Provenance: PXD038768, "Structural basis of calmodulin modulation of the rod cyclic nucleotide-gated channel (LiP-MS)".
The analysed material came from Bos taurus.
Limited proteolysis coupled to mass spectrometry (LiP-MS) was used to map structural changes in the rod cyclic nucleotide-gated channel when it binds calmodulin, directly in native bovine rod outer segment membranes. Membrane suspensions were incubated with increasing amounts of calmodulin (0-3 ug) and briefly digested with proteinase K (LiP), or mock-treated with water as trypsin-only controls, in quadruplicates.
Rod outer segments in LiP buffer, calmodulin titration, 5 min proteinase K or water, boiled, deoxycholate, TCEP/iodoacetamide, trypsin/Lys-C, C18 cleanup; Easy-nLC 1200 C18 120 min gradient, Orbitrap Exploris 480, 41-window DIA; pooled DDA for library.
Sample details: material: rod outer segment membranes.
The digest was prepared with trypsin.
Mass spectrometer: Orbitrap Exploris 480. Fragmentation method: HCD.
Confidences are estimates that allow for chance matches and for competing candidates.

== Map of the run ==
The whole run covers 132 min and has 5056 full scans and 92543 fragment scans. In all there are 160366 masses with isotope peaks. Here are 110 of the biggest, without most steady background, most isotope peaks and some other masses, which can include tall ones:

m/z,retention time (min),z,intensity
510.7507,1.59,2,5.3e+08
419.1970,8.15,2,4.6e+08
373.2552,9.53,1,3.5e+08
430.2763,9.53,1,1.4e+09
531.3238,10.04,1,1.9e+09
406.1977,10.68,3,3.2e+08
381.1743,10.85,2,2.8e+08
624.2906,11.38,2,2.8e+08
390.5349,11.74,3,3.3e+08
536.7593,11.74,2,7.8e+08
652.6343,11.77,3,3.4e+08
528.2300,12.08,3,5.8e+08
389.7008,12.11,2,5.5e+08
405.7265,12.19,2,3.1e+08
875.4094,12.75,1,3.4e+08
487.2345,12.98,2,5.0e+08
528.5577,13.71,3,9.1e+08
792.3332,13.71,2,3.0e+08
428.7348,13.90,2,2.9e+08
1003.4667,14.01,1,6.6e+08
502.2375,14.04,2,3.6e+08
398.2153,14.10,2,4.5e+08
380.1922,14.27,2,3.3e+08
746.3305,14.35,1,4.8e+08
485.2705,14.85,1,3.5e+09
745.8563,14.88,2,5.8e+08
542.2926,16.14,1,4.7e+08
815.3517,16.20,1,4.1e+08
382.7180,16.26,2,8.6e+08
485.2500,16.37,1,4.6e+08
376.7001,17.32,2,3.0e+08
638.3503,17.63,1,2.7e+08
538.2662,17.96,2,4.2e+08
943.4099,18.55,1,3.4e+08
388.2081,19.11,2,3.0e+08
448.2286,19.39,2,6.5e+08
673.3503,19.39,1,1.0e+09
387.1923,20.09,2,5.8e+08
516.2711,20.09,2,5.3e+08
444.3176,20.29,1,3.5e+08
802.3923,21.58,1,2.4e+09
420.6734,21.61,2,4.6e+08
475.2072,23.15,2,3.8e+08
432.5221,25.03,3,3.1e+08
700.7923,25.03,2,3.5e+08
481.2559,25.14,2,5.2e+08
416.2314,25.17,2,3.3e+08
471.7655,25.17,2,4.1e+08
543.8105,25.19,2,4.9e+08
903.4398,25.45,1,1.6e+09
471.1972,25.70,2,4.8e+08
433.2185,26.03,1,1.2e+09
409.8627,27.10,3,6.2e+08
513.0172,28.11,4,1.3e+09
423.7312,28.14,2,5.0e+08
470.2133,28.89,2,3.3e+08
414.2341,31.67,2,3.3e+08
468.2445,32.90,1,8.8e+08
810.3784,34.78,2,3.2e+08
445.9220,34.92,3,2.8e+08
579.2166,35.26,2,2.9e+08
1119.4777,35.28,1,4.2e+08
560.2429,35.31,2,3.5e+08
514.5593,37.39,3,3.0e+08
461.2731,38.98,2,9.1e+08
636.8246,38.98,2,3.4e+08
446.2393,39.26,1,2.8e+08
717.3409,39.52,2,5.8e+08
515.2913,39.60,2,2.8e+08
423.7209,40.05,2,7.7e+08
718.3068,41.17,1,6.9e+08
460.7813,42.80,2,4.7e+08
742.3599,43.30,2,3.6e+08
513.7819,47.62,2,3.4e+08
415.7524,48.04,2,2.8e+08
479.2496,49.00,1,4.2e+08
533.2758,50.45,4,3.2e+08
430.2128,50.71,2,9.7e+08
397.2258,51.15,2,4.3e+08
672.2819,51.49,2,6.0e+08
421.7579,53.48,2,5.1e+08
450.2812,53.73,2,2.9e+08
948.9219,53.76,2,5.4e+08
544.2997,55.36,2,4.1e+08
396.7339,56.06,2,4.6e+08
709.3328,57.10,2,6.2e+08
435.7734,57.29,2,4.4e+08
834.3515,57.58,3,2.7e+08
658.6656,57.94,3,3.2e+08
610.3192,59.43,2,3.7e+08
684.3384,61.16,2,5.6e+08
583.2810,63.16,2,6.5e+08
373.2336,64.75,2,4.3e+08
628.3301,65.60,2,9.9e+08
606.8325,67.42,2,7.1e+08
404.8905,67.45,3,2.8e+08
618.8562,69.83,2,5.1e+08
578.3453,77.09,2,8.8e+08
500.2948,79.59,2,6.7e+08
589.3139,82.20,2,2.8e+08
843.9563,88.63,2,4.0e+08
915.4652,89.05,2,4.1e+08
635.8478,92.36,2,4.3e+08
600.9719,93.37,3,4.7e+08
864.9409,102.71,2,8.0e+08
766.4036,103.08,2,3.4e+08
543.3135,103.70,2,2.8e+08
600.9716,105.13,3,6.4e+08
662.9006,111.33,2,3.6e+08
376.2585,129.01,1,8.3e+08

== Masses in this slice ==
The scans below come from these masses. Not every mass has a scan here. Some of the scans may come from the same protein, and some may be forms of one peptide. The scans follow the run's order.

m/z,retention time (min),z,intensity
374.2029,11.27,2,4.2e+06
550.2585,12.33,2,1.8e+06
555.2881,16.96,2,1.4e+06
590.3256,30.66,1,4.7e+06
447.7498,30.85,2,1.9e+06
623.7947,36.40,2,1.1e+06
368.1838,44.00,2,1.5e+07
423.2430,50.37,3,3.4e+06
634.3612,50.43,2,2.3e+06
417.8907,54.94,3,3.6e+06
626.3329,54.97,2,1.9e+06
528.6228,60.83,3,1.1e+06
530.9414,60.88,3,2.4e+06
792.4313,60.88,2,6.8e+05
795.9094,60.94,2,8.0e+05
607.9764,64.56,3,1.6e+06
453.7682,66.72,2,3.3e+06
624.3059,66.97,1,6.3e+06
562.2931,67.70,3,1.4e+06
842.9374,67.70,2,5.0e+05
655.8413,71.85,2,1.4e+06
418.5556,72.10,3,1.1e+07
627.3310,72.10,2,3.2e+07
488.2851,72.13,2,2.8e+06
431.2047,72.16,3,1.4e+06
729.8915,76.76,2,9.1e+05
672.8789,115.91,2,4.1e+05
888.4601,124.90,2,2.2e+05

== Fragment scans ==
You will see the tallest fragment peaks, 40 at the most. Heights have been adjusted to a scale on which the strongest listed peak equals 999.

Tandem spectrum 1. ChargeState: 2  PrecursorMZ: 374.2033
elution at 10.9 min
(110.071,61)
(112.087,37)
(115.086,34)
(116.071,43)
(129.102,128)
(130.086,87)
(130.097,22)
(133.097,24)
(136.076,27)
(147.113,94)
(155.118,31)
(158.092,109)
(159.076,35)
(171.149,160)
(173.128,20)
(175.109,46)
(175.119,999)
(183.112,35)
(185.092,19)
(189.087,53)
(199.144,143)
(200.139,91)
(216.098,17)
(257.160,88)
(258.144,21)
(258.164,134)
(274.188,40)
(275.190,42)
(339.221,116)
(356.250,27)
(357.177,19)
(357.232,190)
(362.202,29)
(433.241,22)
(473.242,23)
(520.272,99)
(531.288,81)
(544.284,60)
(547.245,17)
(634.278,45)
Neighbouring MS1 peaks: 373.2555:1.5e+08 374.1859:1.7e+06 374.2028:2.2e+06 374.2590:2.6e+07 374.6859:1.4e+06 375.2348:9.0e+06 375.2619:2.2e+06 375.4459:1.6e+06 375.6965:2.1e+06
Ranking:
  NLSASQK (prob. 90%)
Ions assigned:
(110.071,61) "n/a"
(112.087,37) "n/a"
(115.086,34) "n/a"
(116.071,43) "n/a"
(129.102,128) "y1-H2O"
(130.086,87) "y1-NH3"
(130.097,22) "n/a"
(133.097,24) "n/a"
(136.076,27) "n/a"
(147.113,94) "y1"
(155.118,31) "n/a"
(158.092,109) "n/a"
(159.076,35) "n/a"
(171.149,160) "n/a"
(173.128,20) "n/a"
(175.109,46) "n/a"
(175.119,999) "n/a"
(183.112,35) "n/a"
(185.092,19) "n/a"
(189.087,53) "n/a"
(199.144,143) "n/a"
(200.139,91) "a2"
(216.098,17) "n/a"
(257.160,88) "y2-H2O"
(258.144,21) "y2-NH3"
(258.164,134) "n/a"
(274.188,40) "n/a"
(275.190,42) "n/a"
(339.221,116) "n/a"
(356.250,27) "n/a"
(357.177,19) "n/a"
(357.232,190) "n/a"
(362.202,29) "y3"
(433.241,22) "y4"
(473.242,23) "n/a"
(520.272,99) "y5"
(531.288,81) "n/a"
(544.284,60) "n/a"
(547.245,17) "n/a"
(634.278,45) "n/a"

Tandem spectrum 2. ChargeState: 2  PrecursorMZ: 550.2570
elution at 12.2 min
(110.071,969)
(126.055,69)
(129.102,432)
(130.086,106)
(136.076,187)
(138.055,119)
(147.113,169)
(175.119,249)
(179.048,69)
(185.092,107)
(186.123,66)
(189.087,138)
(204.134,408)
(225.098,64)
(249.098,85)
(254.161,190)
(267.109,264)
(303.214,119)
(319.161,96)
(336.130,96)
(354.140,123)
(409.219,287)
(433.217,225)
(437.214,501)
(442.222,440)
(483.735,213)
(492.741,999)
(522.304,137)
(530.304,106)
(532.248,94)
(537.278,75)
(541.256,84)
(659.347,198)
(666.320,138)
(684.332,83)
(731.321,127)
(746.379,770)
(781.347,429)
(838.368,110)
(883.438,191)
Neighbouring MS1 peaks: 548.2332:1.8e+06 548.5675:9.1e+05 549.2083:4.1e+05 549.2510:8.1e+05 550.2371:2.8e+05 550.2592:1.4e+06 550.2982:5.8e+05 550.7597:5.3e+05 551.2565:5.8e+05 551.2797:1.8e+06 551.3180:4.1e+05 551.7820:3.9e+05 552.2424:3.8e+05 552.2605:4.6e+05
Ranking:
  SEHSEQNLR (prob. 90%)
Ions assigned:
(110.071,969) "immonium H"
(126.055,69) "n/a"
(129.102,432) "n/a"
(130.086,106) "n/a"
(136.076,187) "n/a"
(138.055,119) "n/a"
(147.113,169) "n/a"
(175.119,249) "y1"
(179.048,69) "n/a"
(185.092,107) "n/a"
(186.123,66) "n/a"
(189.087,138) "a2"
(204.134,408) "n/a"
(225.098,64) "n/a"
(249.098,85) "n/a"
(254.161,190) "n/a"
(267.109,264) "n/a"
(303.214,119) "n/a"
(319.161,96) "n/a"
(336.130,96) "b3-H2O"
(354.140,123) "b3"
(409.219,287) "n/a"
(433.217,225) "y7-H2O++"
(437.214,501) "n/a"
(442.222,440) "y7++"
(483.735,213) "n/a"
(492.741,999) "n/a"
(522.304,137) "n/a"
(530.304,106) "y4"
(532.248,94) "n/a"
(537.278,75) "n/a"
(541.256,84) "p-H2O++"
(659.347,198) "y5"
(666.320,138) "n/a"
(684.332,83) "n/a"
(731.321,127) "n/a"
(746.379,770) "y6"
(781.347,429) "n/a"
(838.368,110) "n/a"
(883.438,191) "y7"

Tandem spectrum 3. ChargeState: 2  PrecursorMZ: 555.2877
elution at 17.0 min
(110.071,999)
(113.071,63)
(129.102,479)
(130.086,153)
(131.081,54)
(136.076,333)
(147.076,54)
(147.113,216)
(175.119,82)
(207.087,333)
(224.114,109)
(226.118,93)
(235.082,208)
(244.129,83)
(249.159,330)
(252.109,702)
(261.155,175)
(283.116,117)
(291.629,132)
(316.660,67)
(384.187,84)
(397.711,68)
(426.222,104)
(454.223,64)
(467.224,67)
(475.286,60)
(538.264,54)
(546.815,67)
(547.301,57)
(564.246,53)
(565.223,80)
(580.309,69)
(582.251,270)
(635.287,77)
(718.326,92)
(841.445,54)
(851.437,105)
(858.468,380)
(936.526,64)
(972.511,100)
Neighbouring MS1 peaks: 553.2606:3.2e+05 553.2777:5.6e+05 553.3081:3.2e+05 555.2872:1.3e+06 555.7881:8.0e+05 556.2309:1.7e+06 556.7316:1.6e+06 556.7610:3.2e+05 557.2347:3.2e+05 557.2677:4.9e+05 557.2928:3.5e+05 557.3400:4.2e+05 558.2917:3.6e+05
Ranking:
  HNPTNATLNK (prob. 99%)
Ions assigned:
(110.071,999) "immonium H"
(113.071,63) "n/a"
(129.102,479) "y1-H2O"
(130.086,153) "y1-NH3"
(131.081,54) "n/a"
(136.076,333) "n/a"
(147.076,54) "n/a"
(147.113,216) "y1"
(175.119,82) "n/a"
(207.087,333) "n/a"
(224.114,109) "a2"
(226.118,93) "n/a"
(235.082,208) "b2-NH3"
(244.129,83) "y2-NH3"
(249.159,330) "n/a"
(252.109,702) "b2"
(261.155,175) "y2"
(283.116,117) "n/a"
(291.629,132) "n/a"
(316.660,67) "n/a"
(384.187,84) "internal PTNA"
(397.711,68) "n/a"
(426.222,104) "n/a"
(454.223,64) "n/a"
(467.224,67) "n/a"
(475.286,60) "y4"
(538.264,54) "n/a"
(546.815,67) "n/a"
(547.301,57) "n/a"
(564.246,53) "b5"
(565.223,80) "n/a"
(580.309,69) "n/a"
(582.251,270) "n/a"
(635.287,77) "b6"
(718.326,92) "b7-H2O"
(841.445,54) "y8-NH3"
(851.437,105) "n/a"
(858.468,380) "y8"
(936.526,64) "n/a"
(972.511,100) "y9"

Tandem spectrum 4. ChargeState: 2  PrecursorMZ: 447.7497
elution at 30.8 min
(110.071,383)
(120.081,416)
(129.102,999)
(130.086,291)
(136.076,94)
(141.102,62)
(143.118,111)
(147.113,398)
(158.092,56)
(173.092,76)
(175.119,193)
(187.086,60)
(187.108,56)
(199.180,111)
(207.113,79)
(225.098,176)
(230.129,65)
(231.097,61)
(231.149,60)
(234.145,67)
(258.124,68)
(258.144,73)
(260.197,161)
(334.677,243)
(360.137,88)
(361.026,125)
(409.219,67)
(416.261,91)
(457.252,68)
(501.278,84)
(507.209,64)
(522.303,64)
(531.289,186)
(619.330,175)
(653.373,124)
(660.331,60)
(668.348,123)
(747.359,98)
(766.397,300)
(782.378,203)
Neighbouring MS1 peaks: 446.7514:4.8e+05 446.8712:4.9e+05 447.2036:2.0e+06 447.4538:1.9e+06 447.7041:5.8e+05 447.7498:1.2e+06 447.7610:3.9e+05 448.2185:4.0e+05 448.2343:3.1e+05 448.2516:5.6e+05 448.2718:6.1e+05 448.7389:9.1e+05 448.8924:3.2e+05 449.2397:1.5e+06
Ranking:
  KFTEELK (prob. 98%)
Ions assigned:
(110.071,383) "n/a"
(120.081,416) "immonium F"
(129.102,999) "y1-H2O"
(130.086,291) "y1-NH3"
(136.076,94) "n/a"
(141.102,62) "n/a"
(143.118,111) "n/a"
(147.113,398) "y1"
(158.092,56) "n/a"
(173.092,76) "n/a"
(175.119,193) "n/a"
(187.086,60) "n/a"
(187.108,56) "n/a"
(199.180,111) "n/a"
(207.113,79) "n/a"
(225.098,176) "n/a"
(230.129,65) "n/a"
(231.097,61) "n/a"
(231.149,60) "n/a"
(234.145,67) "n/a"
(258.124,68) "n/a"
(258.144,73) "n/a"
(260.197,161) "y2"
(334.677,243) "n/a"
(360.137,88) "n/a"
(361.026,125) "n/a"
(409.219,67) "n/a"
(416.261,91) "n/a"
(457.252,68) "n/a"
(501.278,84) "n/a"
(507.209,64) "internal FTEE"
(522.303,64) "n/a"
(531.289,186) "n/a"
(619.330,175) "y5"
(653.373,124) "n/a"
(660.331,60) "n/a"
(668.348,123) "n/a"
(747.359,98) "n/a"
(766.397,300) "y6"
(782.378,203) "n/a"

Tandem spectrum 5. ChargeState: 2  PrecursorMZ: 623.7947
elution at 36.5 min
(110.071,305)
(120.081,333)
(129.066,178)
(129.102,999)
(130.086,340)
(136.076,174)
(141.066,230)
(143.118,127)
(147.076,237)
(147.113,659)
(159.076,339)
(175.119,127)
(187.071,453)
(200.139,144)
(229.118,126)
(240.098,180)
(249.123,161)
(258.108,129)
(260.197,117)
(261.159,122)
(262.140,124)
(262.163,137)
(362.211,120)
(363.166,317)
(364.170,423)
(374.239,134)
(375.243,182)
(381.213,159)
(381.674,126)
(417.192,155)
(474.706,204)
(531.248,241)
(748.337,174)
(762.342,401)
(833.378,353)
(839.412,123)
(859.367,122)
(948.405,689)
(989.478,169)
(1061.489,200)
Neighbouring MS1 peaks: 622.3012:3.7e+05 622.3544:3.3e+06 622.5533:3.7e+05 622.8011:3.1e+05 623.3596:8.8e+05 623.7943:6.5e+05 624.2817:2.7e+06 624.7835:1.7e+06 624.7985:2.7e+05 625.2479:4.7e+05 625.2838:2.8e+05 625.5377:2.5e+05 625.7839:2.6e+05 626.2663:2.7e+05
Ranking:
  EQLQDVEEEK (prob. 65%)
Ions assigned:
(110.071,305) "n/a"
(120.081,333) "n/a"
(129.066,178) "n/a"
(129.102,999) "y1-H2O"
(130.086,340) "y1-NH3"
(136.076,174) "n/a"
(141.066,230) "n/a"
(143.118,127) "n/a"
(147.076,237) "n/a"
(147.113,659) "y1"
(159.076,339) "n/a"
(175.119,127) "n/a"
(187.071,453) "n/a"
(200.139,144) "n/a"
(229.118,126) "n/a"
(240.098,180) "b2-H2O"
(249.123,161) "n/a"
(258.108,129) "b2"
(260.197,117) "n/a"
(261.159,122) "n/a"
(262.140,124) "n/a"
(262.163,137) "n/a"
(362.211,120) "n/a"
(363.166,317) "n/a"
(364.170,423) "n/a"
(374.239,134) "n/a"
(375.243,182) "n/a"
(381.213,159) "n/a"
(381.674,126) "n/a"
(417.192,155) "n/a"
(474.706,204) "n/a"
(531.248,241) "n/a"
(748.337,174) "y6"
(762.342,401) "n/a"
(833.378,353) "n/a"
(839.412,123) "n/a"
(859.367,122) "y7-NH3"
(948.405,689) "n/a"
(989.478,169) "y8"
(1061.489,200) "n/a"

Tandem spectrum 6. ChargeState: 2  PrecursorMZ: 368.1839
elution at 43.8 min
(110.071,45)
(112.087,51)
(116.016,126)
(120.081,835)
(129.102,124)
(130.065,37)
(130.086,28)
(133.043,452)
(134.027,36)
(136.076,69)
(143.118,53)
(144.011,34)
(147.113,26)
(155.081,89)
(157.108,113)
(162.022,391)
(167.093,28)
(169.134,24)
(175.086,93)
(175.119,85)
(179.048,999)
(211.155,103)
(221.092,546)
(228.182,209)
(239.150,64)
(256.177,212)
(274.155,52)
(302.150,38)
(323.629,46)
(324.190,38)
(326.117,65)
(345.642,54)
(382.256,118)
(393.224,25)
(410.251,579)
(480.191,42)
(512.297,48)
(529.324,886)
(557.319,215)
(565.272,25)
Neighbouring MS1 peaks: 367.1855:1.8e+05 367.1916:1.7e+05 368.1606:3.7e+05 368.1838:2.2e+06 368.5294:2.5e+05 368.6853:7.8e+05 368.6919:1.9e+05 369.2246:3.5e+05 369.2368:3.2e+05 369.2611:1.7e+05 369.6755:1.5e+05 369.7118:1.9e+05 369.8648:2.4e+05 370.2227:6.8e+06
Ranking: no peptide assigned

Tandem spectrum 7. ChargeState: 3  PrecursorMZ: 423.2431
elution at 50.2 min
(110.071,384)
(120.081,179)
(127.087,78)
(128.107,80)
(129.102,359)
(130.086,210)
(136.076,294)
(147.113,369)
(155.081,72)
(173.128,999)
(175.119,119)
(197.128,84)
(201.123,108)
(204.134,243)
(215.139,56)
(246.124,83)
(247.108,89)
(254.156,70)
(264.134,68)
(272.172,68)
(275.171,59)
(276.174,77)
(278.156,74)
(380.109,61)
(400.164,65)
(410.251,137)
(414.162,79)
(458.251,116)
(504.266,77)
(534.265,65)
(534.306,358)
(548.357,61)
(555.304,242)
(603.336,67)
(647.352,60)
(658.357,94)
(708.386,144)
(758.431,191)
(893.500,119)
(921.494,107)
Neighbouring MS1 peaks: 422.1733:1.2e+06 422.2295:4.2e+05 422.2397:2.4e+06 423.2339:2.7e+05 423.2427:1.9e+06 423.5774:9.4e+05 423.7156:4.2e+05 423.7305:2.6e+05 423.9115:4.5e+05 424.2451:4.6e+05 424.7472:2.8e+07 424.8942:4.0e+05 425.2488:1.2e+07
Ranking:
  SIGPVRPPPGYK (prob. 70%)
Ions assigned:
(110.071,384) "n/a"
(120.081,179) "n/a"
(127.087,78) "n/a"
(128.107,80) "n/a"
(129.102,359) "y1-H2O"
(130.086,210) "y1-NH3"
(136.076,294) "immonium Y"
(147.113,369) "y1"
(155.081,72) "n/a"
(173.128,999) "a2"
(175.119,119) "n/a"
(197.128,84) "n/a"
(201.123,108) "b2"
(204.134,243) "n/a"
(215.139,56) "n/a"
(246.124,83) "n/a"
(247.108,89) "n/a"
(254.156,70) "n/a"
(264.134,68) "n/a"
(272.172,68) "n/a"
(275.171,59) "n/a"
(276.174,77) "n/a"
(278.156,74) "n/a"
(380.109,61) "n/a"
(400.164,65) "n/a"
(410.251,137) "internal GPVR"
(414.162,79) "n/a"
(458.251,116) "n/a"
(504.266,77) "n/a"
(534.265,65) "n/a"
(534.306,358) "y10++"
(548.357,61) "n/a"
(555.304,242) "n/a"
(603.336,67) "n/a"
(647.352,60) "n/a"
(658.357,94) "y6"
(708.386,144) "n/a"
(758.431,191) "n/a"
(893.500,119) "n/a"
(921.494,107) "n/a"

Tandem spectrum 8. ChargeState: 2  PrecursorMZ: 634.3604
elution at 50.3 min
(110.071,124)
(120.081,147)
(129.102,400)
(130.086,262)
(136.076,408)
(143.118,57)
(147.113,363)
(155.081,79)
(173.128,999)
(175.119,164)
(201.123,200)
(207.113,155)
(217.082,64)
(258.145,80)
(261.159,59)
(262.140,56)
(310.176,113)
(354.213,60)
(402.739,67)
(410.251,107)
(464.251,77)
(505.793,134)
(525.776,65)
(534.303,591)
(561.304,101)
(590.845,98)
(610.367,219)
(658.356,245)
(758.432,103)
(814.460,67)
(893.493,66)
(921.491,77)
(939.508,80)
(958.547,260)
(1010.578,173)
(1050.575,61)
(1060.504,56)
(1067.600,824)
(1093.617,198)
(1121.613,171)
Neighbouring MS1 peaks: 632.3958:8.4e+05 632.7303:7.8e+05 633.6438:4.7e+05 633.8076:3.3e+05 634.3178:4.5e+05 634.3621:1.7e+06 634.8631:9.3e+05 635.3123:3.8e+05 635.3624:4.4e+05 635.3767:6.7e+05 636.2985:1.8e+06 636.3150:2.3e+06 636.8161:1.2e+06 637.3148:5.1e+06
Ranking:
  SIGPVRPPPGYK (prob. 99%)
Ions assigned:
(110.071,124) "n/a"
(120.081,147) "n/a"
(129.102,400) "y1-H2O"
(130.086,262) "y1-NH3"
(136.076,408) "immonium Y"
(143.118,57) "n/a"
(147.113,363) "y1"
(155.081,79) "internal GP"
(173.128,999) "a2"
(175.119,164) "n/a"
(201.123,200) "b2"
(207.113,155) "n/a"
(217.082,64) "n/a"
(258.145,80) "b3"
(261.159,59) "n/a"
(262.140,56) "n/a"
(310.176,113) "y2"
(354.213,60) "b7++"
(402.739,67) "b8++"
(410.251,107) "internal GPVR"
(464.251,77) "y4"
(505.793,134) "y9++"
(525.776,65) "n/a"
(534.303,591) "y10++"
(561.304,101) "y5"
(590.845,98) "y11++"
(610.367,219) "b6"
(658.356,245) "y6"
(758.432,103) "n/a"
(814.460,67) "y7"
(893.493,66) "n/a"
(921.491,77) "n/a"
(939.508,80) "n/a"
(958.547,260) "b10"
(1010.578,173) "y9"
(1050.575,61) "y10-NH3"
(1060.504,56) "n/a"
(1067.600,824) "y10"
(1093.617,198) "a11"
(1121.613,171) "b11"

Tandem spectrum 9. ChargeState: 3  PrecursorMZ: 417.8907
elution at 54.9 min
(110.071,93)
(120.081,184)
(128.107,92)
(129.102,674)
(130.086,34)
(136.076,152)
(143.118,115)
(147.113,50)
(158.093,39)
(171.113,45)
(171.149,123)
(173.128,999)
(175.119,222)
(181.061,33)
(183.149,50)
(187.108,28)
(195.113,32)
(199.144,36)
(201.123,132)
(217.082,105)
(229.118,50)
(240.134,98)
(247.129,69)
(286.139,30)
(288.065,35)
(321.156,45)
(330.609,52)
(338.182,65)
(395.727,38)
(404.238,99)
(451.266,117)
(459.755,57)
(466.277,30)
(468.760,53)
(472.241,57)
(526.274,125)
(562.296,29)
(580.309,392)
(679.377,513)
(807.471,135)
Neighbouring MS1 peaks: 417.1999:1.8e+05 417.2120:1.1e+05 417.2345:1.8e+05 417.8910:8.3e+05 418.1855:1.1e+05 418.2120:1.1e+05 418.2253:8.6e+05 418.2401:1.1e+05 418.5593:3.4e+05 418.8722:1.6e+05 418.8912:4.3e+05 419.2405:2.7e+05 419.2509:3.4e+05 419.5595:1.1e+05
Ranking:
  SIDEKVELYR (prob. 99%)
Ions assigned:
(110.071,93) "n/a"
(120.081,184) "n/a"
(128.107,92) "n/a"
(129.102,674) "n/a"
(130.086,34) "n/a"
(136.076,152) "immonium Y"
(143.118,115) "n/a"
(147.113,50) "n/a"
(158.093,39) "y1-NH3"
(171.113,45) "n/a"
(171.149,123) "n/a"
(173.128,999) "a2"
(175.119,222) "y1"
(181.061,33) "n/a"
(183.149,50) "n/a"
(187.108,28) "n/a"
(195.113,32) "n/a"
(199.144,36) "n/a"
(201.123,132) "b2"
(217.082,105) "n/a"
(229.118,50) "internal ID"
(240.134,98) "n/a"
(247.129,69) "n/a"
(286.139,30) "n/a"
(288.065,35) "n/a"
(321.156,45) "y2-NH3"
(330.609,52) "n/a"
(338.182,65) "y2"
(395.727,38) "y6-NH3++"
(404.238,99) "y6++"
(451.266,117) "y3"
(459.755,57) "y7-H2O++"
(466.277,30) "n/a"
(468.760,53) "y7++"
(472.241,57) "internal DEKV"
(526.274,125) "y8++"
(562.296,29) "y4-H2O"
(580.309,392) "y4"
(679.377,513) "y5"
(807.471,135) "y6"

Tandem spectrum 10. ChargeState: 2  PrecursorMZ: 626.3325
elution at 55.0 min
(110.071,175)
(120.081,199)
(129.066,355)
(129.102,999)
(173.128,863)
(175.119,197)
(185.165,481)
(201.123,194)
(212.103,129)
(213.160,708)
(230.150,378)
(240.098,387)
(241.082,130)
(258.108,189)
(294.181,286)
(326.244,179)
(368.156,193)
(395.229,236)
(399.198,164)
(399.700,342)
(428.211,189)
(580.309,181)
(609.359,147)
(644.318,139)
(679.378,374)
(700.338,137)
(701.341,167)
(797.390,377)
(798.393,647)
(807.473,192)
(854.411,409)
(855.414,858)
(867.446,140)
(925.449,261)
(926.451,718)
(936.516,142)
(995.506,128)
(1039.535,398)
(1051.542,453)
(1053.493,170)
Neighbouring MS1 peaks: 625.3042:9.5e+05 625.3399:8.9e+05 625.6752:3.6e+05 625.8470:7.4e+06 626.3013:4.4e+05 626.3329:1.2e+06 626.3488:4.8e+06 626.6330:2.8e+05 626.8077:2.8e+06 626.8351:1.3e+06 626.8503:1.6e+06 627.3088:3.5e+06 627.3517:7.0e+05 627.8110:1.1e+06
Same neutral mass as scan 9, in a different charge state and at about the same time. Shared peaks include that scan's b2, y1, y4, y5 and y6.
Ranking:
  SIDEKVELYR (prob. 99%)
Ions assigned:
(110.071,175) "n/a"
(120.081,199) "n/a"
(129.066,355) "n/a"
(129.102,999) "n/a"
(173.128,863) "a2"
(175.119,197) "y1"
(185.165,481) "n/a"
(201.123,194) "b2"
(212.103,129) "n/a"
(213.160,708) "n/a"
(230.150,378) "n/a"
(240.098,387) "n/a"
(241.082,130) "n/a"
(258.108,189) "n/a"
(294.181,286) "n/a"
(326.244,179) "n/a"
(368.156,193) "n/a"
(395.229,236) "n/a"
(399.198,164) "n/a"
(399.700,342) "n/a"
(428.211,189) "n/a"
(580.309,181) "y4"
(609.359,147) "n/a"
(644.318,139) "n/a"
(679.378,374) "y5"
(700.338,137) "n/a"
(701.341,167) "n/a"
(797.390,377) "n/a"
(798.393,647) "n/a"
(807.473,192) "y6"
(854.411,409) "n/a"
(855.414,858) "n/a"
(867.446,140) "n/a"
(925.449,261) "n/a"
(926.451,718) "n/a"
(936.516,142) "y7"
(995.506,128) "n/a"
(1039.535,398) "n/a"
(1051.542,453) "y8"
(1053.493,170) "n/a"

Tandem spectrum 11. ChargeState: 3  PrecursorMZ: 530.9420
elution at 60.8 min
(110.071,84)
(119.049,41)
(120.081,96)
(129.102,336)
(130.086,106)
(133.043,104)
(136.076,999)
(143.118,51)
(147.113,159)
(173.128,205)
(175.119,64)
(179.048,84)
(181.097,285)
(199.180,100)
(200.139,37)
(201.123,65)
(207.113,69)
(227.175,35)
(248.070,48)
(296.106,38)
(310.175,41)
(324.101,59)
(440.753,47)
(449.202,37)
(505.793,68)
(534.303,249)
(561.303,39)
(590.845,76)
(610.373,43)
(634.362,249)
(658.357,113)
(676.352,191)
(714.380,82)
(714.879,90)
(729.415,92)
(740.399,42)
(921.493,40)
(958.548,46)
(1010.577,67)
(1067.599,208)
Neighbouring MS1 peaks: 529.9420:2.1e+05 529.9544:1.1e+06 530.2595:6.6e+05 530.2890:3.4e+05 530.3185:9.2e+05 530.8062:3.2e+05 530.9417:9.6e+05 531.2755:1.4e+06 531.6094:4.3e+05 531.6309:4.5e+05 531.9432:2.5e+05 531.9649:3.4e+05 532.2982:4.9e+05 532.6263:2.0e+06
Against scan 8, the neutral mass is about 323.10 Da heavier. Shared peaks include that scan's y2, y5, y6, y9, y9++, y10, y10++ and y11++.
Ranking:
  YC[Carbamidomethyl]SIGPVRPPPGYK (prob. 99%)
Ions assigned:
(110.071,84) "n/a"
(119.049,41) "n/a"
(120.081,96) "n/a"
(129.102,336) "y1-H2O"
(130.086,106) "y1-NH3"
(133.043,104) "immonium C(cam)"
(136.076,999) "immonium Y"
(143.118,51) "n/a"
(147.113,159) "y1"
(173.128,205) "internal SI-CO"
(175.119,64) "n/a"
(179.048,84) "n/a"
(181.097,285) "n/a"
(199.180,100) "n/a"
(200.139,37) "n/a"
(201.123,65) "internal SI"
(207.113,69) "n/a"
(227.175,35) "n/a"
(248.070,48) "internal C[Carbamidomethyl]S"
(296.106,38) "a2"
(310.175,41) "y2"
(324.101,59) "b2"
(440.753,47) "n/a"
(449.202,37) "n/a"
(505.793,68) "y9++"
(534.303,249) "y10++"
(561.303,39) "y5"
(590.845,76) "y11++"
(610.373,43) "n/a"
(634.362,249) "y12++"
(658.357,113) "y6"
(676.352,191) "n/a"
(714.380,82) "y13++"
(714.879,90) "y13++ iso1"
(729.415,92) "n/a"
(740.399,42) "n/a"
(921.493,40) "n/a"
(958.548,46) "n/a"
(1010.577,67) "y9"
(1067.599,208) "y10"

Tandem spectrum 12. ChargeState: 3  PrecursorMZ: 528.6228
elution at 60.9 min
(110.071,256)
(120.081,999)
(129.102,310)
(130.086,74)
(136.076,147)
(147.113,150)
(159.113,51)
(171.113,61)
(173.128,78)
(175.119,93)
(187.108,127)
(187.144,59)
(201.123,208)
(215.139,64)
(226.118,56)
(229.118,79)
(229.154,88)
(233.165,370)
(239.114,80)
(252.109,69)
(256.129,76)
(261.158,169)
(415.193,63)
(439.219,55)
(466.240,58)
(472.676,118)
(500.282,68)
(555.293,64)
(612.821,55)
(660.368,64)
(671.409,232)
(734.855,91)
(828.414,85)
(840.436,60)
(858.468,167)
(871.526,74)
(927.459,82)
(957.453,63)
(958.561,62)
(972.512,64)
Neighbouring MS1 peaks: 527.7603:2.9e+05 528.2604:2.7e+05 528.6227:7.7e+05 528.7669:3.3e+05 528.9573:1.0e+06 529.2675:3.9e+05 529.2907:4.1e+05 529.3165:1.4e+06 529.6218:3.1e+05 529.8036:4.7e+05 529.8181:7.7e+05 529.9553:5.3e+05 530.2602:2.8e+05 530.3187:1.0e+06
Compared with scan 3, this peptide measures about 474.29 Da heavier. The peaks in common include that scan's y1, y8 and y9.
Ranking:
  FLITHNPTNATLNK (prob. 90%)
Ions assigned:
(110.071,256) "immonium H"
(120.081,999) "immonium F"
(129.102,310) "y1-H2O"
(130.086,74) "y1-NH3"
(136.076,147) "n/a"
(147.113,150) "y1"
(159.113,51) "n/a"
(171.113,61) "n/a"
(173.128,78) "n/a"
(175.119,93) "n/a"
(187.108,127) "n/a"
(187.144,59) "internal IT-CO"
(201.123,208) "n/a"
(215.139,64) "internal IT"
(226.118,56) "n/a"
(229.118,79) "n/a"
(229.154,88) "n/a"
(233.165,370) "a2"
(239.114,80) "internal TH"
(252.109,69) "internal HN"
(256.129,76) "n/a"
(261.158,169) "b2"
(415.193,63) "n/a"
(439.219,55) "n/a"
(466.240,58) "internal ITHN"
(472.676,118) "n/a"
(500.282,68) "n/a"
(555.293,64) "b10++"
(612.821,55) "n/a"
(660.368,64) "y6"
(671.409,232) "n/a"
(734.855,91) "n/a"
(828.414,85) "n/a"
(840.436,60) "n/a"
(858.468,167) "y8"
(871.526,74) "n/a"
(927.459,82) "n/a"
(957.453,63) "n/a"
(958.561,62) "n/a"
(972.512,64) "y9"

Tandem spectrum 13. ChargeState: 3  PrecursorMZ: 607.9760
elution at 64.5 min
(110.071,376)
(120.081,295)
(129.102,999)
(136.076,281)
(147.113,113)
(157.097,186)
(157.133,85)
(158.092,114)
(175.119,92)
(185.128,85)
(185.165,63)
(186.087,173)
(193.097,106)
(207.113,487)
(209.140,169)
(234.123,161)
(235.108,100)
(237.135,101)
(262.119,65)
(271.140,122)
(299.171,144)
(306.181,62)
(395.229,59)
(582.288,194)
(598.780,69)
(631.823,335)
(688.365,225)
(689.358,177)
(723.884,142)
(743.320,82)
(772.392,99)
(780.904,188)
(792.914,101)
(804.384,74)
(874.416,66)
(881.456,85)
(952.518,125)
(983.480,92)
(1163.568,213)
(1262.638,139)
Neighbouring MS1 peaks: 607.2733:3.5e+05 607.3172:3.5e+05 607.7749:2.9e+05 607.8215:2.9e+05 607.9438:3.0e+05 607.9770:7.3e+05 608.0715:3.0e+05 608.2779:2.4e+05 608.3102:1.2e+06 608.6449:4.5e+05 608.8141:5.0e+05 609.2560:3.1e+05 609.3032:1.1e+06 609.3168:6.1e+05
Ranking: not identified

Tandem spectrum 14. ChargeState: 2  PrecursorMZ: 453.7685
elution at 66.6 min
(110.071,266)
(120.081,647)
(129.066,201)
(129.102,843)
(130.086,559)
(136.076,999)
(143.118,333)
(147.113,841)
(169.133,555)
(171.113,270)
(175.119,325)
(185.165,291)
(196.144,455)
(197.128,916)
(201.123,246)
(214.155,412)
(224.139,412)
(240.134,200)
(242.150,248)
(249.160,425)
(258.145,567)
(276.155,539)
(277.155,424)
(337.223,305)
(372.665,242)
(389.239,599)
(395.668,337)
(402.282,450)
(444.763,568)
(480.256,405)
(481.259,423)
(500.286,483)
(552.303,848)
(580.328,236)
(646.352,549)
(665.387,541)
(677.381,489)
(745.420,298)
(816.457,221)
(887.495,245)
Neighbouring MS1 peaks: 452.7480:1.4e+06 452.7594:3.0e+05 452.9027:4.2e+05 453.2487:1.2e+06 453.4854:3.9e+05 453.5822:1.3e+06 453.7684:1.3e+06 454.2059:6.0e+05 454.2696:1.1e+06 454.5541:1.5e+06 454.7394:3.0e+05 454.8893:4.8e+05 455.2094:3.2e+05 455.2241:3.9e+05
Ranking:
  QLLYLEK (prob. 90%)
Ions assigned:
(110.071,266) "n/a"
(120.081,647) "n/a"
(129.066,201) "n/a"
(129.102,843) "y1-H2O"
(130.086,559) "y1-NH3"
(136.076,999) "immonium Y"
(143.118,333) "n/a"
(147.113,841) "y1"
(169.133,555) "n/a"
(171.113,270) "n/a"
(175.119,325) "n/a"
(185.165,291) "n/a"
(196.144,455) "n/a"
(197.128,916) "n/a"
(201.123,246) "n/a"
(214.155,412) "a2"
(224.139,412) "b2-H2O"
(240.134,200) "n/a"
(242.150,248) "b2"
(249.160,425) "internal LY-CO"
(258.145,567) "y2-H2O"
(276.155,539) "y2"
(277.155,424) "internal LY"
(337.223,305) "b3-H2O"
(372.665,242) "n/a"
(389.239,599) "y3"
(395.668,337) "n/a"
(402.282,450) "n/a"
(444.763,568) "p-H2O++"
(480.256,405) "n/a"
(481.259,423) "n/a"
(500.286,483) "b4-H2O"
(552.303,848) "y4"
(580.328,236) "n/a"
(646.352,549) "n/a"
(665.387,541) "y5"
(677.381,489) "n/a"
(745.420,298) "n/a"
(816.457,221) "n/a"
(887.495,245) "n/a"
Likely also present: EELVAAVEDVRK (3+), giving y3 402.282, y5 646.352, y6 745.420, y7 816.457, y8 887.495

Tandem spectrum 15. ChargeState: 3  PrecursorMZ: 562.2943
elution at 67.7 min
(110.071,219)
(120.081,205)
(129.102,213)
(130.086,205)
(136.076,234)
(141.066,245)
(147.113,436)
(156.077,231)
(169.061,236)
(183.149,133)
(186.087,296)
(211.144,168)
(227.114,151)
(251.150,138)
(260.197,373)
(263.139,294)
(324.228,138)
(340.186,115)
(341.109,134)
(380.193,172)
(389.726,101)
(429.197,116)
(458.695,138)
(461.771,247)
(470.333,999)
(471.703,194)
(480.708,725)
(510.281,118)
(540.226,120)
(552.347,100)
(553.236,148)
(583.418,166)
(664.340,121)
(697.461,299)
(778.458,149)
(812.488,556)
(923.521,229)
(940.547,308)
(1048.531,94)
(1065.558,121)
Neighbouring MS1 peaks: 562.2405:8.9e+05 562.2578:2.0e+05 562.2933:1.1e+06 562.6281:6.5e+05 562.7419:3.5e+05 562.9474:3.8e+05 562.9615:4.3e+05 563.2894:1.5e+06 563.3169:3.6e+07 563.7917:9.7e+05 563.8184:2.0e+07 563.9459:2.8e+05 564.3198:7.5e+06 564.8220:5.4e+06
Ranking:
  IHEVGQNEPELLVAH (prob. 90%)
Ions assigned:
(110.071,219) "immonium H"
(120.081,205) "n/a"
(129.102,213) "n/a"
(130.086,205) "n/a"
(136.076,234) "n/a"
(141.066,245) "n/a"
(147.113,436) "n/a"
(156.077,231) "y1"
(169.061,236) "n/a"
(183.149,133) "n/a"
(186.087,296) "n/a"
(211.144,168) "n/a"
(227.114,151) "y2"
(251.150,138) "b2"
(260.197,373) "n/a"
(263.139,294) "n/a"
(324.228,138) "n/a"
(340.186,115) "n/a"
(341.109,134) "n/a"
(380.193,172) "b3"
(389.726,101) "y7++"
(429.197,116) "n/a"
(458.695,138) "n/a"
(461.771,247) "n/a"
(470.333,999) "n/a"
(471.703,194) "n/a"
(480.708,725) "n/a"
(510.281,118) "n/a"
(540.226,120) "n/a"
(552.347,100) "y5"
(553.236,148) "n/a"
(583.418,166) "n/a"
(664.340,121) "b6"
(697.461,299) "n/a"
(778.458,149) "n/a"
(812.488,556) "n/a"
(923.521,229) "n/a"
(940.547,308) "n/a"
(1048.531,94) "n/a"
(1065.558,121) "n/a"

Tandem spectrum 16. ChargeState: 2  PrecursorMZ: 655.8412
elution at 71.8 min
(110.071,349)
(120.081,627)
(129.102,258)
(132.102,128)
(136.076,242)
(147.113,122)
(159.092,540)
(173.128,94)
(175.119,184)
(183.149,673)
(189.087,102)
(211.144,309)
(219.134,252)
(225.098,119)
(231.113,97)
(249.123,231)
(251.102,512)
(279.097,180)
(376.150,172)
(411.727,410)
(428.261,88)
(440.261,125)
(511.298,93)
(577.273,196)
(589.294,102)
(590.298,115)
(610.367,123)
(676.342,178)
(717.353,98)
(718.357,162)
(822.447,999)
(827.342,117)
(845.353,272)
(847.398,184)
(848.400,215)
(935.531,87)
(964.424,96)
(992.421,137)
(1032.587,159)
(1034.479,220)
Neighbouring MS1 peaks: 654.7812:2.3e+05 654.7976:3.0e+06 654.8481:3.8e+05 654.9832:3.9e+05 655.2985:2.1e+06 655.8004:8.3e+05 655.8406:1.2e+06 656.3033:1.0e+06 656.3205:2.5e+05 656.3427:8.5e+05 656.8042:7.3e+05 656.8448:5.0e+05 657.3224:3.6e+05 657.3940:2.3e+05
Ranking:
  DYPLPDVAH[Carbamidomethyl]VK (prob. 75%)
Ions assigned:
(110.071,349) "immonium H"
(120.081,627) "n/a"
(129.102,258) "y1-H2O"
(132.102,128) "n/a"
(136.076,242) "immonium Y"
(147.113,122) "y1"
(159.092,540) "n/a"
(173.128,94) "n/a"
(175.119,184) "n/a"
(183.149,673) "n/a"
(189.087,102) "n/a"
(211.144,309) "n/a"
(219.134,252) "n/a"
(225.098,119) "n/a"
(231.113,97) "n/a"
(249.123,231) "n/a"
(251.102,512) "a2"
(279.097,180) "b2"
(376.150,172) "b3"
(411.727,410) "y7++"
(428.261,88) "n/a"
(440.261,125) "y3"
(511.298,93) "y4"
(577.273,196) "internal PDVAH[Carbamidomethyl]"
(589.294,102) "n/a"
(590.298,115) "n/a"
(610.367,123) "y5"
(676.342,178) "internal PDVAH[Carbamidomethyl]V"
(717.353,98) "n/a"
(718.357,162) "n/a"
(822.447,999) "y7"
(827.342,117) "n/a"
(845.353,272) "n/a"
(847.398,184) "n/a"
(848.400,215) "n/a"
(935.531,87) "y8"
(964.424,96) "n/a"
(992.421,137) "n/a"
(1032.587,159) "y9"
(1034.479,220) "n/a"

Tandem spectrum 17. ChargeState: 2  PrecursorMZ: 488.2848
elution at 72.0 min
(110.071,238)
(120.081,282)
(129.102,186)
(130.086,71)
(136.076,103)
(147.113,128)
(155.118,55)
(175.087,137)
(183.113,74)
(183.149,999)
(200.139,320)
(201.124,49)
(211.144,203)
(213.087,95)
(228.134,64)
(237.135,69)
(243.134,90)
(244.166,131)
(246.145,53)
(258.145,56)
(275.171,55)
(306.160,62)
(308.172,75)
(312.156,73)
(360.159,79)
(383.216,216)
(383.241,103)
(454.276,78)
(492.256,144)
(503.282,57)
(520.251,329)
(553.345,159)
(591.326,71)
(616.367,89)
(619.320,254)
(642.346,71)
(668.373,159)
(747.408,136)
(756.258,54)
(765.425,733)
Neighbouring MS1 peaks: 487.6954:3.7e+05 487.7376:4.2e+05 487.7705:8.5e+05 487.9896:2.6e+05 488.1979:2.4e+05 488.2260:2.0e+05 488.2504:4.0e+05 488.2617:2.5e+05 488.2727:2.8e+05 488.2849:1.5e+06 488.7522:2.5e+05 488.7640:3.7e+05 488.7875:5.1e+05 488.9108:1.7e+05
Ranking:
  PLPDVAHVK (prob. 99%)
Ions assigned:
(110.071,238) "immonium H"
(120.081,282) "n/a"
(129.102,186) "y1-H2O"
(130.086,71) "y1-NH3"
(136.076,103) "n/a"
(147.113,128) "y1"
(155.118,55) "n/a"
(175.087,137) "n/a"
(183.113,74) "n/a"
(183.149,999) "a2"
(200.139,320) "n/a"
(201.124,49) "n/a"
(211.144,203) "b2"
(213.087,95) "internal PD"
(228.134,64) "n/a"
(237.135,69) "internal HV"
(243.134,90) "n/a"
(244.166,131) "n/a"
(246.145,53) "n/a"
(258.145,56) "n/a"
(275.171,55) "n/a"
(306.160,62) "n/a"
(308.172,75) "internal VAH"
(312.156,73) "internal PDV"
(360.159,79) "n/a"
(383.216,216) "y7++"
(383.241,103) "y3"
(454.276,78) "y4"
(492.256,144) "n/a"
(503.282,57) "n/a"
(520.251,329) "internal PDVAH"
(553.345,159) "y5"
(591.326,71) "n/a"
(616.367,89) "n/a"
(619.320,254) "internal PDVAHV"
(642.346,71) "n/a"
(668.373,159) "y6"
(747.408,136) "y7-H2O"
(756.258,54) "n/a"
(765.425,733) "y7"

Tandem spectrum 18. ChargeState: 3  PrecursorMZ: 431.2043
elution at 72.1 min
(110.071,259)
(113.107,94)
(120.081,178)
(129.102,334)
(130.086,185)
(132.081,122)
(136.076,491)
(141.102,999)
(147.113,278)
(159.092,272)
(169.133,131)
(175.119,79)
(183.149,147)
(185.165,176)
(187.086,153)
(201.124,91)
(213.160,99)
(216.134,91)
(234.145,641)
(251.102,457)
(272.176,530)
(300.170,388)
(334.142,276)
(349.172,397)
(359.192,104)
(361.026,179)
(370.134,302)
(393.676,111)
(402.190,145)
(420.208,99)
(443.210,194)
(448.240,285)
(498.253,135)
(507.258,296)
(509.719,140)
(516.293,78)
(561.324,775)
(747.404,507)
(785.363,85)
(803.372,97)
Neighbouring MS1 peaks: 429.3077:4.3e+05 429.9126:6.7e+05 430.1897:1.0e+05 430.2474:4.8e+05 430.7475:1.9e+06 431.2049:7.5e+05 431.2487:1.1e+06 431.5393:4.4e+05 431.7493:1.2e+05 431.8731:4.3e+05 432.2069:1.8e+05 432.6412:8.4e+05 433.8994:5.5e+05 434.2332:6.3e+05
Ranking:
  DYPLPDVAHVK with a calcium ion in place of two protons (+37.947 Da); the site is not settled (prob. 40%)
Ions assigned:
(110.071,259) "immonium H"
(113.107,94) "n/a"
(120.081,178) "n/a"
(129.102,334) "y1-H2O"
(130.086,185) "y1-NH3"
(132.081,122) "n/a"
(136.076,491) "immonium Y"
(141.102,999) "n/a"
(147.113,278) "y1"
(159.092,272) "n/a"
(169.133,131) "n/a"
(175.119,79) "n/a"
(183.149,147) "n/a"
(185.165,176) "n/a"
(187.086,153) "n/a"
(201.124,91) "n/a"
(213.160,99) "n/a"
(216.134,91) "n/a"
(234.145,641) "n/a"
(251.102,457) "a2"
(272.176,530) "n/a"
(300.170,388) "n/a"
(334.142,276) "n/a"
(349.172,397) "n/a"
(359.192,104) "n/a"
(361.026,179) "n/a"
(370.134,302) "n/a"
(393.676,111) "y7-NH3++"
(402.190,145) "y7++"
(420.208,99) "n/a"
(443.210,194) "n/a"
(448.240,285) "n/a"
(498.253,135) "y9-H2O++"
(507.258,296) "y9++"
(509.719,140) "n/a"
(516.293,78) "n/a"
(561.324,775) "n/a"
(747.404,507) "n/a"
(785.363,85) "y7-H2O"
(803.372,97) "y7"

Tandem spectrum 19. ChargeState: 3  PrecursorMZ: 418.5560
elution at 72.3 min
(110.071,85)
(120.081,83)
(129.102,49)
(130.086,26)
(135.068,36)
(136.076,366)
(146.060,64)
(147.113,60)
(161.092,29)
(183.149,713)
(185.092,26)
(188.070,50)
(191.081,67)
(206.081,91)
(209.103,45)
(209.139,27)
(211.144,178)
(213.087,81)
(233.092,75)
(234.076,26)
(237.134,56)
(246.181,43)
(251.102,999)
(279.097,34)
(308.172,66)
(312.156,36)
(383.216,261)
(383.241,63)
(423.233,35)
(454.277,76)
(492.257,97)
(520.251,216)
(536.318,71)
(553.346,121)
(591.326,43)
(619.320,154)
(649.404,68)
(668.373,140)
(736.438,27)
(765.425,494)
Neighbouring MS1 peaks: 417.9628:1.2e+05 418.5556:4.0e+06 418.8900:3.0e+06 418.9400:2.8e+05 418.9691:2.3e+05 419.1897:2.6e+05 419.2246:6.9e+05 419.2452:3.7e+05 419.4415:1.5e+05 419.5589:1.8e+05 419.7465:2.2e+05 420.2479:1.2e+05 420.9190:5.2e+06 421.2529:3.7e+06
Compared with scan 17, the neutral mass is about 278.09 Da heavier. The two peak together, so the shorter may have broken off the longer in the ion source. Shared peaks include scan 17's y1, y3, y4, y5, y6, y7 and y7++.
Ranking:
  DYPLPDVAHVK (prob. 99%)
Ions assigned:
(110.071,85) "immonium H"
(120.081,83) "n/a"
(129.102,49) "y1-H2O"
(130.086,26) "y1-NH3"
(135.068,36) "n/a"
(136.076,366) "immonium Y"
(146.060,64) "n/a"
(147.113,60) "y1"
(161.092,29) "n/a"
(183.149,713) "internal PL-CO"
(185.092,26) "internal PD-CO"
(188.070,50) "n/a"
(191.081,67) "n/a"
(206.081,91) "n/a"
(209.103,45) "internal AH"
(209.139,27) "internal HV-CO"
(211.144,178) "internal PL"
(213.087,81) "internal PD"
(233.092,75) "n/a"
(234.076,26) "n/a"
(237.134,56) "internal HV"
(246.181,43) "y2"
(251.102,999) "a2"
(279.097,34) "b2"
(308.172,66) "internal VAH"
(312.156,36) "internal PDV"
(383.216,261) "y7++"
(383.241,63) "y3"
(423.233,35) "n/a"
(454.277,76) "y4"
(492.257,97) "n/a"
(520.251,216) "internal PDVAH"
(536.318,71) "y5-NH3"
(553.346,121) "y5"
(591.326,43) "n/a"
(619.320,154) "internal PDVAHV"
(649.404,68) "n/a"
(668.373,140) "y6"
(736.438,27) "n/a"
(765.425,494) "y7"

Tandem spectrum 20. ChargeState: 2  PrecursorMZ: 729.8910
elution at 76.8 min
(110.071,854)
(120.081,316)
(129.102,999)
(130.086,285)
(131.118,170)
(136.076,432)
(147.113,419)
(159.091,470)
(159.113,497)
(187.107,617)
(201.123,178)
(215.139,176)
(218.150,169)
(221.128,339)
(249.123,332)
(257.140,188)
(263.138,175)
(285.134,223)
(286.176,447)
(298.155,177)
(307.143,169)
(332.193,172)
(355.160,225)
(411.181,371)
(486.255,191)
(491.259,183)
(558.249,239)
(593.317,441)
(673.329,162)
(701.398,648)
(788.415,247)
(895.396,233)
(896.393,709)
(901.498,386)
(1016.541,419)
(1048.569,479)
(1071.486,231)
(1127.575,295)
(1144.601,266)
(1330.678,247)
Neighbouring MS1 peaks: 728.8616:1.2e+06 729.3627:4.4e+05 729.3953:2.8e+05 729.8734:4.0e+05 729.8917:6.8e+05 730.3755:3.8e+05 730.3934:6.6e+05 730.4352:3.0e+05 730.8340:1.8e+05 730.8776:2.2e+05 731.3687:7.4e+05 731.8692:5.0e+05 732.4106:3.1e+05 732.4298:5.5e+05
Ranking:
  KWQSVEPLTGWK (prob. 99%)
Ions assigned:
(110.071,854) "n/a"
(120.081,316) "n/a"
(129.102,999) "y1-H2O"
(130.086,285) "y1-NH3"
(131.118,170) "n/a"
(136.076,432) "n/a"
(147.113,419) "y1"
(159.091,470) "immonium W"
(159.113,497) "n/a"
(187.107,617) "n/a"
(201.123,178) "n/a"
(215.139,176) "n/a"
(218.150,169) "n/a"
(221.128,339) "n/a"
(249.123,332) "n/a"
(257.140,188) "n/a"
(263.138,175) "n/a"
(285.134,223) "n/a"
(286.176,447) "n/a"
(298.155,177) "b2-NH3"
(307.143,169) "n/a"
(332.193,172) "n/a"
(355.160,225) "n/a"
(411.181,371) "n/a"
(486.255,191) "n/a"
(491.259,183) "y4"
(558.249,239) "n/a"
(593.317,441) "n/a"
(673.329,162) "n/a"
(701.398,648) "y6"
(788.415,247) "n/a"
(895.396,233) "n/a"
(896.393,709) "n/a"
(901.498,386) "n/a"
(1016.541,419) "y9"
(1048.569,479) "n/a"
(1071.486,231) "n/a"
(1127.575,295) "y10-NH3"
(1144.601,266) "y10"
(1330.678,247) "y11"

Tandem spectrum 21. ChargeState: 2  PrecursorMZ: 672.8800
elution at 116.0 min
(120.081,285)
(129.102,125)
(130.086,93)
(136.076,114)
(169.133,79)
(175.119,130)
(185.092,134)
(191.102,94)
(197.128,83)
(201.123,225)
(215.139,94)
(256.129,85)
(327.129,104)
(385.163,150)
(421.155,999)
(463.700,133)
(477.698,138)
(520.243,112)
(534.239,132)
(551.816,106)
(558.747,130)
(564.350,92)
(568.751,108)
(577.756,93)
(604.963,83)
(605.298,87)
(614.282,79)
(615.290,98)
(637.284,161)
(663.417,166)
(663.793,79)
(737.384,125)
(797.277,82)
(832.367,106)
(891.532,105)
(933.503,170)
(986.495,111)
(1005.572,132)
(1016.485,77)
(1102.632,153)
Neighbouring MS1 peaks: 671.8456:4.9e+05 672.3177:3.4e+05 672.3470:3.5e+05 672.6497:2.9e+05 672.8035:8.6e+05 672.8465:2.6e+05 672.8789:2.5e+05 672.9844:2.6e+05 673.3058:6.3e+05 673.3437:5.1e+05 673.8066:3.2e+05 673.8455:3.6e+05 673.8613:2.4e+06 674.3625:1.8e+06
Ranking:
  LEPNDIVYLIR (prob. 99%)
Ions assigned:
(120.081,285) "n/a"
(129.102,125) "n/a"
(130.086,93) "n/a"
(136.076,114) "immonium Y"
(169.133,79) "n/a"
(175.119,130) "y1"
(185.092,134) "n/a"
(191.102,94) "n/a"
(197.128,83) "n/a"
(201.123,225) "n/a"
(215.139,94) "a2"
(256.129,85) "n/a"
(327.129,104) "n/a"
(385.163,150) "n/a"
(421.155,999) "n/a"
(463.700,133) "n/a"
(477.698,138) "n/a"
(520.243,112) "n/a"
(534.239,132) "n/a"
(551.816,106) "y9++"
(558.747,130) "n/a"
(564.350,92) "y4"
(568.751,108) "n/a"
(577.756,93) "n/a"
(604.963,83) "n/a"
(605.298,87) "n/a"
(614.282,79) "n/a"
(615.290,98) "n/a"
(637.284,161) "n/a"
(663.417,166) "y5"
(663.793,79) "n/a"
(737.384,125) "n/a"
(797.277,82) "n/a"
(832.367,106) "n/a"
(891.532,105) "y7"
(933.503,170) "n/a"
(986.495,111) "n/a"
(1005.572,132) "y8"
(1016.485,77) "n/a"
(1102.632,153) "y9"

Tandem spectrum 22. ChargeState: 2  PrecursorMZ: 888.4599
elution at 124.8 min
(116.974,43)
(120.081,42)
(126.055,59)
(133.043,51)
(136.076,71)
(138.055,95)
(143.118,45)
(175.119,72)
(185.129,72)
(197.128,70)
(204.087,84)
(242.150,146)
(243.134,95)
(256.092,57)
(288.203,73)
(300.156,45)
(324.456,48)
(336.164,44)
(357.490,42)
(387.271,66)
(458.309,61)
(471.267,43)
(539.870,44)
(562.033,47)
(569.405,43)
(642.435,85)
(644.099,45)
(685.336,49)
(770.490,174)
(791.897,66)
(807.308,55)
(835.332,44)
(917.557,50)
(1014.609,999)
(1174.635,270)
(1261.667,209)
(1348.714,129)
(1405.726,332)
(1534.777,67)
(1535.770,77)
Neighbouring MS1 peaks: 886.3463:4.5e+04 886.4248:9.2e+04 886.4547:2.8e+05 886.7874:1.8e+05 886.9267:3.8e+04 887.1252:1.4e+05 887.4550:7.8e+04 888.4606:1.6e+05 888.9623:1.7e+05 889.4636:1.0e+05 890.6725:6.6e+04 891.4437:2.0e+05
Ranking:
  GALEGSSC[Carbamidomethyl]PFGAALAVLR (prob. 99%)
Ions assigned:
(116.974,43) "n/a"
(120.081,42) "immonium F"
(126.055,59) "n/a"
(133.043,51) "immonium C(cam)"
(136.076,71) "n/a"
(138.055,95) "n/a"
(143.118,45) "n/a"
(175.119,72) "y1"
(185.129,72) "internal AL"
(197.128,70) "n/a"
(204.087,84) "n/a"
(242.150,146) "b3"
(243.134,95) "internal LE"
(256.092,57) "n/a"
(288.203,73) "y2"
(300.156,45) "internal LEG"
(324.456,48) "n/a"
(336.164,44) "n/a"
(357.490,42) "n/a"
(387.271,66) "y3"
(458.309,61) "y4"
(471.267,43) "n/a"
(539.870,44) "n/a"
(562.033,47) "n/a"
(569.405,43) "n/a"
(642.435,85) "y6"
(644.099,45) "n/a"
(685.336,49) "n/a"
(770.490,174) "y8"
(791.897,66) "n/a"
(807.308,55) "n/a"
(835.332,44) "n/a"
(917.557,50) "y9"
(1014.609,999) "y10"
(1174.635,270) "y11"
(1261.667,209) "y12"
(1348.714,129) "y13"
(1405.726,332) "y14"
(1534.777,67) "y15"
(1535.770,77) "y15 iso1"

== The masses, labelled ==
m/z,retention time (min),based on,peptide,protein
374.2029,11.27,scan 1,NLSASQK,COX4I1
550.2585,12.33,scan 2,SEHSEQNLR,TMX4
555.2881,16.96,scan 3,HNPTNATLNK,PTP4A2
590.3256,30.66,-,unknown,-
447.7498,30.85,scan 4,KFTEELK,PTP4A2
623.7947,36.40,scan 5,EQLQDVEEEK (uncertain),"TMX4, if the peptide is right"
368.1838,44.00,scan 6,unknown,-
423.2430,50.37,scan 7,SIGPVRPPPGYK (uncertain),"ATP8A2, if the peptide is right"
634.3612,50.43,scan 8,SIGPVRPPPGYK,ATP8A2
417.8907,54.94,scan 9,SIDEKVELYR,COX4I1
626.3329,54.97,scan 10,SIDEKVELYR,COX4I1
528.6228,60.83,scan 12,FLITHNPTNATLNK,PTP4A2
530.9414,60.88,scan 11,YC[Carbamidomethyl]SIGPVRPPPGYK,ATP8A2
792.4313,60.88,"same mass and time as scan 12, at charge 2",FLITHNPTNATLNK,PTP4A2
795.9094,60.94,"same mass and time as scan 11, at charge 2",YC[Carbamidomethyl]SIGPVRPPPGYK,ATP8A2
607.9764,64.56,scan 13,unknown,-
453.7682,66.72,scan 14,QLLYLEK,PTP4A2
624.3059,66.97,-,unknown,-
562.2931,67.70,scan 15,IHEVGQNEPELLVAH,HMOX2
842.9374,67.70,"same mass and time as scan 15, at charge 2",IHEVGQNEPELLVAH,HMOX2
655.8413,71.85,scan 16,DYPLPDVAH[Carbamidomethyl]VK (uncertain),"COX4I1, if the peptide is right"
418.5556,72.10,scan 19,DYPLPDVAHVK,COX4I1
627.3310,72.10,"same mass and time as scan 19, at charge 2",DYPLPDVAHVK,COX4I1
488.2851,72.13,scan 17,PLPDVAHVK,COX4I1
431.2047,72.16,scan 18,"DYPLPDVAHVK, carrying a calcium ion in place of two protons (+37.947 Da) at an undetermined site (only a guess)","COX4I1, if the peptide is right"
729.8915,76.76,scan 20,KWQSVEPLTGWK,TMX4
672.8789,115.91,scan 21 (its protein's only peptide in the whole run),LEPNDIVYLIR,KCNT1 (rests on one peptide)
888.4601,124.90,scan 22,GALEGSSC[Carbamidomethyl]PFGAALAVLR,HMOX2

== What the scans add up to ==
- Scans 1, 9, 10, 17 and 19: 4 peptides of Cytochrome c oxidase subunit 4 isoform 1, mitochondrial (COX4I1, P00423). These scans cover residues 43-60 and 74-83 of its 169 residues. Scans 16 and 18 may belong here too.
- Scans 2 and 20: 2 peptides of TMX4 protein (TMX4, A6H732). These scans cover residues 140-151 and 224-232 of its 348 residues. Scan 5 may belong here too.
- Scans 3, 4, 12 and 14: 4 peptides of PTP4A2 protein (PTP4A2, A6QL75). These scans cover residues 16-35 and 142-148 of its 167 residues.
- Scans 8 and 11: 2 peptides of Phospholipid-transporting ATPase (ATP8A2, F1N7C2). These scans cover residues 10-23 of its 1176 residues. Scan 7 may belong here too.
- Scans 15 and 22: 2 peptides of heme oxygenase (biliverdin-producing) (HMOX2, F1MTY9). These scans cover residues 158-172 and 313-330 of its 354 residues.